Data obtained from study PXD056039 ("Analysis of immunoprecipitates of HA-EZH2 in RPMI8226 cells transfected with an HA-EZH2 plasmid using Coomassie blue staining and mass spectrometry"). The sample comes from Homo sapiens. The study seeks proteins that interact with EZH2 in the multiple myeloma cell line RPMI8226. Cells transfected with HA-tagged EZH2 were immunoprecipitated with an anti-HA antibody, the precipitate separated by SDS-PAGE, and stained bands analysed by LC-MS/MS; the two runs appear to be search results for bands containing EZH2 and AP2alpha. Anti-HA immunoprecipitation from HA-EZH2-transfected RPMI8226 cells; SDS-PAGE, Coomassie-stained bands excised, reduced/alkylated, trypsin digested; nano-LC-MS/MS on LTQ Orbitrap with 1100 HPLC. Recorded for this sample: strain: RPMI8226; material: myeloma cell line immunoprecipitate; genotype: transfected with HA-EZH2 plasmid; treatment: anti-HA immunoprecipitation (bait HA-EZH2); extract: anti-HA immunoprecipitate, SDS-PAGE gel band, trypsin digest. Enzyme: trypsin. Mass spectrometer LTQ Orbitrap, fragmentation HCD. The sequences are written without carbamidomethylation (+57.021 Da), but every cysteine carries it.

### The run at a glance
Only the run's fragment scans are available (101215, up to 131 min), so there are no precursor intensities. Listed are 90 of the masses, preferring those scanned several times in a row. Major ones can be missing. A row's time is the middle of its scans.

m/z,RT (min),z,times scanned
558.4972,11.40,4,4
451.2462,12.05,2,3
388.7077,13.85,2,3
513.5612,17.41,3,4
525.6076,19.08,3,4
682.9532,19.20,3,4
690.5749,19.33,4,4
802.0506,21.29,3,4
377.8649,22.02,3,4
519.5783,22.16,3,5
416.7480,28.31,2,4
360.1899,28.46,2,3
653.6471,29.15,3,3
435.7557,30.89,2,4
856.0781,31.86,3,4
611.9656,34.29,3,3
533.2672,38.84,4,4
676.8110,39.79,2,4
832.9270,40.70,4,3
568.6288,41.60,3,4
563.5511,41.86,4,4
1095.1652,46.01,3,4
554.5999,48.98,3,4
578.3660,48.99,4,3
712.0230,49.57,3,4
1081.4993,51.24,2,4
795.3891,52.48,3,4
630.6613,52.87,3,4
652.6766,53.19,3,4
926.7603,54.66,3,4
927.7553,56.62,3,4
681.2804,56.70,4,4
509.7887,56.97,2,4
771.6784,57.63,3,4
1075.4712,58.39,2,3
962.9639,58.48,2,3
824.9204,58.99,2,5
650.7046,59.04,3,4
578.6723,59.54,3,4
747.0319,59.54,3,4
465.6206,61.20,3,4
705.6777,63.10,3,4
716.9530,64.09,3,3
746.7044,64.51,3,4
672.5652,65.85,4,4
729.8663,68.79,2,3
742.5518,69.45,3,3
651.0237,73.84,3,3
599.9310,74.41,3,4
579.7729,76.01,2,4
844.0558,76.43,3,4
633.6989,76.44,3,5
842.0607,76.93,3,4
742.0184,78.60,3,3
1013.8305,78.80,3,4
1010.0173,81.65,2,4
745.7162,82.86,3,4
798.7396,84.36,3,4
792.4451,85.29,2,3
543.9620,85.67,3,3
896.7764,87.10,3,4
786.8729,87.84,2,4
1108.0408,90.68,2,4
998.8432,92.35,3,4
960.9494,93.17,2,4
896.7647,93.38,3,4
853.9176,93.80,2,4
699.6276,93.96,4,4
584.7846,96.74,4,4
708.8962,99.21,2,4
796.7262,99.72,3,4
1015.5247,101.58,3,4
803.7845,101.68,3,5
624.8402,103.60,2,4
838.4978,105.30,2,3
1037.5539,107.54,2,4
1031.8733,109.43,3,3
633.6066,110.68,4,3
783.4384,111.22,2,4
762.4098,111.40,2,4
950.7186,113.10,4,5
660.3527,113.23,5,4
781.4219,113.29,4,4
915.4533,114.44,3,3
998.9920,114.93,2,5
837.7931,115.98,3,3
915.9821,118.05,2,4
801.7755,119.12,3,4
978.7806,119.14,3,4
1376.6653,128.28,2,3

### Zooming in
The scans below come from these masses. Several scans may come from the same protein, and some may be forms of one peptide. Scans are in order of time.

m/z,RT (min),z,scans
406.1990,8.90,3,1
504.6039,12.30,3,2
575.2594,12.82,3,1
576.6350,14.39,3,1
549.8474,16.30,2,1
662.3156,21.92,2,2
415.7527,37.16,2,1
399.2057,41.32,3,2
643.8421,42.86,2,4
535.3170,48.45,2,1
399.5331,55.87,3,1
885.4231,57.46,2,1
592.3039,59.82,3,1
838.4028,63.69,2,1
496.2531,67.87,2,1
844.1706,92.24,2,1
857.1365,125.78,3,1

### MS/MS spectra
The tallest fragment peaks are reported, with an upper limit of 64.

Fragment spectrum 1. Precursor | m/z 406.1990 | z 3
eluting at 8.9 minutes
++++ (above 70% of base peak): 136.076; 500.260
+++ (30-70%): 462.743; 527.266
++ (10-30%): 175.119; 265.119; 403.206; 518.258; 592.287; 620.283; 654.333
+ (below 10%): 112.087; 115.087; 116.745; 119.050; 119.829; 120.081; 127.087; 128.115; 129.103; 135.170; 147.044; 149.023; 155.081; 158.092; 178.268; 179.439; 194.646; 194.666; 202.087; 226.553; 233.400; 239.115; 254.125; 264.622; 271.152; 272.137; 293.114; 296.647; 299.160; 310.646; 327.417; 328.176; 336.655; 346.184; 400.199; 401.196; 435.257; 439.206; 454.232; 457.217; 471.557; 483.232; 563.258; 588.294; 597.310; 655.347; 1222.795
Peptide matches:
  YENRGPPGGNR (secure)
What each peak is:
175.119  y1
346.184  y3
403.206  y4
500.260  y5
597.310  y6
299.160  y6^2
654.333  y7
462.743  y9^2
527.266  y10^2
293.114  b2
563.258  b4
620.283  b5
310.646  b5^2
158.092  y1-NH3
271.152  y2-H2O
272.137  y2-NH3
328.176  y3-H2O
483.232  y5-NH3
454.232  y9-NH3^2
518.258  y10-H2O^2
265.119  a2
592.287  a5
400.199  precursor-H2O^3
127.087  int(GP-CO)
155.081  int(GP)
457.217  int(ENRG)
112.087  imm. R-NH3
136.076  imm. Y

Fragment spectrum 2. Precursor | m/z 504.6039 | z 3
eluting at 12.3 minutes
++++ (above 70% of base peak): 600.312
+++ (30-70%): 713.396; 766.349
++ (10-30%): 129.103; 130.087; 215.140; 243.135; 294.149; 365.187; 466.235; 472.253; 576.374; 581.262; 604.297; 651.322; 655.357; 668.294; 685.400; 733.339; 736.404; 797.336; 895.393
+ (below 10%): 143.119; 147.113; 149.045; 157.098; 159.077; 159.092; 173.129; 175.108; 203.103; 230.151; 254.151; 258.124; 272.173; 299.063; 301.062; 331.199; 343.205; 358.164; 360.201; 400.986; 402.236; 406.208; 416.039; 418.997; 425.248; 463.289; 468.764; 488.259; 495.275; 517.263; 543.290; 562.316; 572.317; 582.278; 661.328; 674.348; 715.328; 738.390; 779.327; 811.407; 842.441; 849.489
Peptide matches:
  TTWAIKHAASNPSK (probable)
What each peak is:
147.113  y1
331.199  y3
674.348  y7
811.407  y8
406.208  y8^2
562.316  y11^2
655.357  y12^2
203.103  b2
129.103  y1-H2O
130.087  y1-NH3
157.098  y3-H2O^2
258.124  y5-NH3^2
175.108  a2
159.092  imm. W
Apparently also in the isolation window: LRSDAGLESDTAM(+15.99)K (3+, m/z 503.91): y2 294.149, y3 365.187, y4 466.235, b4 472.253, b5 543.290, y5 581.262, b6 600.312, y6 668.294, b7 713.396, y7 797.336, b8 842.441

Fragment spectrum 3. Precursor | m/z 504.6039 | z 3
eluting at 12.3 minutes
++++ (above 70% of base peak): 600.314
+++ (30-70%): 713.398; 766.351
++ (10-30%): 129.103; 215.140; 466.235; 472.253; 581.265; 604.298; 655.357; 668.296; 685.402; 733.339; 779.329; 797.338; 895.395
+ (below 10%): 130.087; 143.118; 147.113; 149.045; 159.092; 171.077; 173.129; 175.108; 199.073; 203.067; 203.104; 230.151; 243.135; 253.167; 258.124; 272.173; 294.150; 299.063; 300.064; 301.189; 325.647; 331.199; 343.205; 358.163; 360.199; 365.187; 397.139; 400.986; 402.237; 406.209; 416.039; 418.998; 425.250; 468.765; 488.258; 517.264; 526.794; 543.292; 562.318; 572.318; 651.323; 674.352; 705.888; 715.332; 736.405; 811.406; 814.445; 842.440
Same precursor as scan 2 and at about the same time. The peaks in common include scan 2's b2, y1, y3, y7, y8, y8^2, y11^2 and y12^2.
Peptide matches:
  TTWAIKHAASNPSK (probable)
What each peak is:
147.113  y1
331.199  y3
674.352  y7
811.406  y8
406.209  y8^2
526.794  y10^2
562.318  y11^2
655.357  y12^2
705.888  y13^2
203.104  b2
129.103  y1-H2O
130.087  y1-NH3
175.108  a2
159.092  imm. W
Apparently also in the isolation window: LRSDAGLESDTAM(+15.99)K (3+, m/z 503.91): y2 294.150, y3 365.187, y4 466.235, b4 472.253, b5 543.292, y5 581.265, b6 600.314, y6 668.296, b7 713.398, y7 797.338, b8 842.440

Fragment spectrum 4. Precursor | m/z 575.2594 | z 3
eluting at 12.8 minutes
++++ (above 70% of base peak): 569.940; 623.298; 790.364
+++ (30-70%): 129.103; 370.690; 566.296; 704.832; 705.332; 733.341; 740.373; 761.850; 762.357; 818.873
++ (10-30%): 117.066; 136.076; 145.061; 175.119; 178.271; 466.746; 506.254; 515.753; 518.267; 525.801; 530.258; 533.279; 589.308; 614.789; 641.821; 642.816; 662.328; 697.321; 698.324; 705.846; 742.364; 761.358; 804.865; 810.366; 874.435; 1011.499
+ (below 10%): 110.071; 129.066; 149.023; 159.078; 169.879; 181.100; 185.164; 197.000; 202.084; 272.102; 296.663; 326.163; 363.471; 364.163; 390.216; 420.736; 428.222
Peptide matches:
  SGGGGYSQNRWGNNNR (secure)
What each peak is:
175.119  y1
515.753  y8^2
623.298  y10^2
704.832  y11^2
733.341  y12^2
761.850  y13^2
790.364  y14^2
818.873  y15^2
145.061  b2
202.084  b3
614.789  y10-NH3^2
810.366  y15-NH3^2
117.066  a2
136.076  imm. Y
705.332  y11^2+i
762.357  y13^2+i

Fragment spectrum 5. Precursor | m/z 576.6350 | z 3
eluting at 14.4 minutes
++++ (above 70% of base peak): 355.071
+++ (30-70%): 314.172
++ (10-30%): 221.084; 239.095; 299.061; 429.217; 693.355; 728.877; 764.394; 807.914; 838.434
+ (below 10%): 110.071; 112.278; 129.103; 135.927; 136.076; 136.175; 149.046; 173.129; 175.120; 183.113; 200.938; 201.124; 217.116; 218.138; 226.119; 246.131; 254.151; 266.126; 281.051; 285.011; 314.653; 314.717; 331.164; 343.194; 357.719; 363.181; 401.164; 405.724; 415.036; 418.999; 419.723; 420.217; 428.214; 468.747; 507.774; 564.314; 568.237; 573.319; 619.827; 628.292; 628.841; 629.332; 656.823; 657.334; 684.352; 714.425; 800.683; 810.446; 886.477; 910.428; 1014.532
Peptide matches:
  LSAAEEIQGDGPKKER (secure)
What each peak is:
175.120  y1
714.425  y6
357.719  y6^2
886.477  y8
1014.532  y9
507.774  y9^2
564.314  y10^2
628.841  y11^2
693.355  y12^2
728.877  y13^2
764.394  y14^2
807.914  y15^2
201.124  b2
343.194  b4
619.827  y11-H2O^2
684.352  y12-H2O^2
183.113  b2-H2O
254.151  b3-H2O
173.129  a2
428.214  int(EIQG)

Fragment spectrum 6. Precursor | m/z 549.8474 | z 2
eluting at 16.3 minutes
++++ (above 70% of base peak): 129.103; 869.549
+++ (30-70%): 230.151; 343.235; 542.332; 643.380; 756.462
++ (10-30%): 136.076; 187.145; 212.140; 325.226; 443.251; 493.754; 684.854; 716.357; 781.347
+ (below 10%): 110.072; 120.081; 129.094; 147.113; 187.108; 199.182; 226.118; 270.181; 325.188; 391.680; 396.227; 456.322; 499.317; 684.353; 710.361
Peptide matches:
  TKLITPQVAK (secure)
What each peak is:
147.113  y1
542.332  y5
643.380  y6
756.462  y7
869.549  y8
230.151  b2
343.235  b3
456.322  b4
129.103  y1-H2O
212.140  b2-H2O
325.226  b3-H2O
270.181  b5-H2O^2
226.118  int(PQ)
325.188  int(PQV)
396.227  int(PQVA)

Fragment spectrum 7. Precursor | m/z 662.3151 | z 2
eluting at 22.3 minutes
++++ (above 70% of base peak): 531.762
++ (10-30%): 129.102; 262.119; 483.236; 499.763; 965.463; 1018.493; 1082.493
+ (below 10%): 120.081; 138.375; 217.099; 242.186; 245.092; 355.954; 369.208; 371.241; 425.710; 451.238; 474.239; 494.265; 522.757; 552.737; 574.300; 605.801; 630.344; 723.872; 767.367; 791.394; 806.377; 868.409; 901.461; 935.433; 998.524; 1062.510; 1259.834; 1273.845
Peptide matches:
  FNPPTGTDTM(+15.99)VK (probable)
What each peak is:
494.265  y4
767.367  y7
868.409  y8
965.463  y9
483.236  y9^2
1062.510  y10
531.762  y10^2
262.119  b2
129.102  y1-H2O
901.461  y9-CH4SO
451.238  y9-CH4SO^2
998.524  y10-CH4SO
499.763  y10-CH4SO^2
522.757  y10-H2O^2
245.092  b2-NH3
120.081  imm. F

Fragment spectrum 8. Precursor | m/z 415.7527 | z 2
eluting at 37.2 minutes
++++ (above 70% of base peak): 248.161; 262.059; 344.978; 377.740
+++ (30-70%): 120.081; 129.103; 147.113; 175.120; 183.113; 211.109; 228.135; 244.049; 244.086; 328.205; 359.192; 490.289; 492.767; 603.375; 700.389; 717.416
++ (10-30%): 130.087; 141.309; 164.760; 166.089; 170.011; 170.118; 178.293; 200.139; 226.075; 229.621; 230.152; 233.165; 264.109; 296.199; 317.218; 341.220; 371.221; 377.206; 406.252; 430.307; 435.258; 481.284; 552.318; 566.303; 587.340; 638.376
Peptide matches:
  LNLLETK (favoured)
  INIIETK (outside chance)
I/L variants: identical fragment masses.
What each peak is for the first candidate:
147.113  y1
248.161  y2
377.206  y3
490.289  y4
603.375  y5
717.416  y6
228.135  b2
341.220  b3
129.103  y1-H2O
130.087  y1-NH3
230.152  y2-H2O
359.192  y3-H2O
700.389  y6-NH3
211.109  b2-NH3
200.139  a2

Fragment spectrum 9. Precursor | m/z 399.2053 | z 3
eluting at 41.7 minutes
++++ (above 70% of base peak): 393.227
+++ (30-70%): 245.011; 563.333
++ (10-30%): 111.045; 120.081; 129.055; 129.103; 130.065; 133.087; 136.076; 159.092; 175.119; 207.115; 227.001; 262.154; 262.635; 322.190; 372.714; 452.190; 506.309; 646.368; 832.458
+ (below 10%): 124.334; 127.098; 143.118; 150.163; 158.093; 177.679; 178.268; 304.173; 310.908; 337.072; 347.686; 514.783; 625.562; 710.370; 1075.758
Peptide matches:
  NGKWM(+15.99)GIAFR (secure)
What each peak is:
175.119  y1
322.190  y2
393.227  y3
506.309  y4
563.333  y5
710.370  y6
158.093  y1-NH3
646.368  y6-CH4SO
120.081  imm. F
159.092  imm. W

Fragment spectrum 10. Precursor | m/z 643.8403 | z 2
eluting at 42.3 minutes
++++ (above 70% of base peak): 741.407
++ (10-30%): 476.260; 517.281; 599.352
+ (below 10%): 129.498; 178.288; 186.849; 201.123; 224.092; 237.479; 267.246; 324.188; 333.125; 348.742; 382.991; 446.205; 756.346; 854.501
Peptide matches:
  VGQM(+15.99)LPPAPGFR isolated at M+1 (favoured)
What each peak is:
476.260  y4
741.407  y7
854.501  y8
333.125  int(GQM(+15.99))
446.205  int(GQM(+15.99)L)

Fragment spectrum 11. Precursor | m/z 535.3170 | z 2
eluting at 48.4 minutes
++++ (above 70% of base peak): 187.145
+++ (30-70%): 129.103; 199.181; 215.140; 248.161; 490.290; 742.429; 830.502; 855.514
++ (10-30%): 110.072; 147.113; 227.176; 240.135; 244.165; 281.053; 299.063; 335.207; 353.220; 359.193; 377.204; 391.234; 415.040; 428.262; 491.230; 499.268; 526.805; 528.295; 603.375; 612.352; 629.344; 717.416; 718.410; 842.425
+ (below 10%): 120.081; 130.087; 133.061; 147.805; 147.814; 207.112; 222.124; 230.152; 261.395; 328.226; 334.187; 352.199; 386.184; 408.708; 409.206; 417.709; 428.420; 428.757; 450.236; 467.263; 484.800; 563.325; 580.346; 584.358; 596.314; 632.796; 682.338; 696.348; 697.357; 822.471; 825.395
Peptide matches:
  (-17.03)-QKLNLLETK (secure)
What each peak is:
147.113  y1
248.161  y2
377.204  y3
490.290  y4
603.375  y5
717.416  y6
830.502  y7
240.135  b2
353.220  b3
467.263  b4
580.346  b5
822.471  b7
129.103  y1-H2O
130.087  y1-NH3
230.152  y2-H2O
359.193  y3-H2O
222.124  b2-H2O
335.207  b3-H2O
450.236  b4-NH3
563.325  b5-NH3
526.805  precursor-NH3^2

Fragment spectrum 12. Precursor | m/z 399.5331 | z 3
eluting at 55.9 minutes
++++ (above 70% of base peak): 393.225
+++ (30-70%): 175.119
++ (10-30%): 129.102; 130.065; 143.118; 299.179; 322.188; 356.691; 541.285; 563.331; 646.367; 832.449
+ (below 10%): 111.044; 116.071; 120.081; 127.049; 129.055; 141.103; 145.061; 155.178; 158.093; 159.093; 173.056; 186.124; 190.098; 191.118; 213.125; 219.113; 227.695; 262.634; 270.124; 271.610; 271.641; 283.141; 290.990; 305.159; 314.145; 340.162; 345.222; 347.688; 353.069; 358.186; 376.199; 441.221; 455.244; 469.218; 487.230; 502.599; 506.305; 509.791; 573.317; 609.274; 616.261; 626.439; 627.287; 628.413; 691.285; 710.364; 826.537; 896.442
Relative to scan 9, the neutral mass is about 0.98 Da heavier. Shared peaks include scan 9's y1, y2, y3, y4, y5 and y6.
Peptide matches:
  N(+0.98)GKWM(+15.99)GIAFR (secure)
What each peak is:
175.119  y1
322.188  y2
393.225  y3
506.305  y4
563.331  y5
710.364  y6
896.442  y7
541.285  y9^2
173.056  b2
487.230  b4
691.285  b6
158.093  y1-NH3
305.159  y2-NH3
376.199  y3-NH3
646.367  y6-CH4SO
832.449  y7-CH4SO
283.141  b3-H2O
469.218  b4-H2O
616.261  b5-H2O
627.287  b6-CH4SO
145.061  a2
186.124  int(GK)
191.118  int(AF-CO)
219.113  int(AF)
120.081  imm. F
159.093  imm. W

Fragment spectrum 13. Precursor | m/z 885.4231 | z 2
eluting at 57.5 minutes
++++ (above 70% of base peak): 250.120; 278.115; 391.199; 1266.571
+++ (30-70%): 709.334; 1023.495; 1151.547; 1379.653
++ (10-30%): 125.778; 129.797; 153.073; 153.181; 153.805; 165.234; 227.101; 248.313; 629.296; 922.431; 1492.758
Peptide matches:
  NYILDQTNVYGS(+27.99)AQR (favoured)
What each peak is:
709.334  y6
922.431  y8
1023.495  y9
1151.547  y10
1266.571  y11
1379.653  y12
1492.758  y13
278.115  b2
391.199  b3
250.120  a2

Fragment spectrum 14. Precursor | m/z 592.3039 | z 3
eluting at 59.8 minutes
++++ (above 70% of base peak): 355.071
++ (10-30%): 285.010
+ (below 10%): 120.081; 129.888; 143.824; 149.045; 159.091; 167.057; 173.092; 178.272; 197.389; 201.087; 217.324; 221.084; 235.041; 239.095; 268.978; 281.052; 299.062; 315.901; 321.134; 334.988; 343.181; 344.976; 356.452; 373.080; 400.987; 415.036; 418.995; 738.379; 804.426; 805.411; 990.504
Peptide matches:
  AEVTLDGVWPTDKTSR (probable)
What each peak is:
804.426  y7
990.504  y8
738.379  y13^2
201.087  b2
173.092  a2
159.091  imm. W

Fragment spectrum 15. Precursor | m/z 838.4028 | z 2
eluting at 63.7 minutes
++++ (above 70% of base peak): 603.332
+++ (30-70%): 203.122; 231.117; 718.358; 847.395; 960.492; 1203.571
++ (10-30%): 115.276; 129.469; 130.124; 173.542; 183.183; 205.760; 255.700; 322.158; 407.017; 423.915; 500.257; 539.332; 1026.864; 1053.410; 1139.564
Peptide matches:
  MVIENELEDPAIM(+15.99)R (secure)
What each peak is:
322.158  y2
603.332  y5
718.358  y6
847.395  y7
960.492  y8
1203.571  y10
231.117  b2
539.332  y5-CH4SO
203.122  a2

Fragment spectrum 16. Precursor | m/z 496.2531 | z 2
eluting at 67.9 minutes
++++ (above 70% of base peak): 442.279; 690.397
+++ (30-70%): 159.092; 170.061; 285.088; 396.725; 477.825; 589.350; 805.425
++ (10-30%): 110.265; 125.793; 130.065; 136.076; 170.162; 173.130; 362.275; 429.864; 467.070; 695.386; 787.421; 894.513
Peptide matches:
  WDTFPLGR (secure)
What each peak is:
442.279  y4
589.350  y5
690.397  y6
805.425  y7
787.421  y7-H2O
159.092  imm. W

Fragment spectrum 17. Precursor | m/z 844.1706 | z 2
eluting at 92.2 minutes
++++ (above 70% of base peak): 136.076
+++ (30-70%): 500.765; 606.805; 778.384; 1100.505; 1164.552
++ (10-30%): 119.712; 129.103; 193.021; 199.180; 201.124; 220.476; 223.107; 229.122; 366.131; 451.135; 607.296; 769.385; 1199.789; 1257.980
Peptide matches: unassigned

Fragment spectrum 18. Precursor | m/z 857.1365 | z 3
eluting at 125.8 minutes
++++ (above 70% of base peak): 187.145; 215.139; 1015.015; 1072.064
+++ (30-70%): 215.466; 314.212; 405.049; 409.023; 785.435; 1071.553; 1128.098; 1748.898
Peptide matches:
  TLVIIEKTYSLLLDVEDYERR isolated at M+1 (uncertain)
What each peak is:
1015.015  y16^2
1071.553  y17^2
1128.098  y18^2
215.139  b2
314.212  b3
187.145  a2
1072.064  y17^2+i

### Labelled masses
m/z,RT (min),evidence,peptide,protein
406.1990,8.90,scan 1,YENRGPPGGNR,HNRNPUL1
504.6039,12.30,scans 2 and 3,TTWAIKHAASNPSK,HNRNPUL1
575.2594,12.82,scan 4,SGGGGYSQNRWGNNNR,HNRNPUL1
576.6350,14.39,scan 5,LSAAEEIQGDGPKKER,PATL1
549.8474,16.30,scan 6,TKLITPQVAK,PATL1
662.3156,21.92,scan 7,FNPPTGTDTM(+15.99)VK,NUP98
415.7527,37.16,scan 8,LNLLETK (I or L uncertain),PATL1 (or a close relative)
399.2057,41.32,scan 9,NGKWM(+15.99)GIAFR,HNRNPUL1
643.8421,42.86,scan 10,VGQM(+15.99)LPPAPGFR isolated at M+1 (uncertain),"PATL1, if the peptide is right"
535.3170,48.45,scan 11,(-17.03)-QKLNLLETK,PATL1
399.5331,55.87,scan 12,N(+0.98)GKWM(+15.99)GIAFR,HNRNPUL1
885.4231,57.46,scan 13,NYILDQTNVYGS(+27.99)AQR (uncertain),"HNRNPUL1, if the peptide is right"
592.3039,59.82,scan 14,AEVTLDGVWPTDKTSR,NUP98
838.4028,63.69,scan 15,MVIENELEDPAIM(+15.99)R,PATL1
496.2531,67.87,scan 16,WDTFPLGR,LAS1L
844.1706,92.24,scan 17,no label,-
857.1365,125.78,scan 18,TLVIIEKTYSLLLDVEDYERR isolated at M+1 (uncertain),"PATL1, if the peptide is right"

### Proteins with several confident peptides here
- Scans 1, 2, 3, 4, 9 and 12: 4 peptides of Heterogeneous nuclear ribonucleoprotein U-like protein 1 (HNRNPUL1, Q9BUJ2). These scans cover residues 348-357, 435-448, 629-639 and 662-677 of its 856 residues. Scan 13 may belong here too.
- Scans 5, 6, 8, 11 and 15: 5 peptides of Protein PAT1 homolog 1 (PATL1, Q86TB9). These scans cover residues 93-106, 443-468 and 754-762 of its 770 residues. 1 of the peptides could also come from a close relative. Scans 10 and 18 may belong here too.
- Scans 7 and 14: 2 peptides of Nuclear pore complex protein Nup98-Nup96 (NUP98, P52948). These scans cover residues 164-175 and 819-834 of its 1817 residues.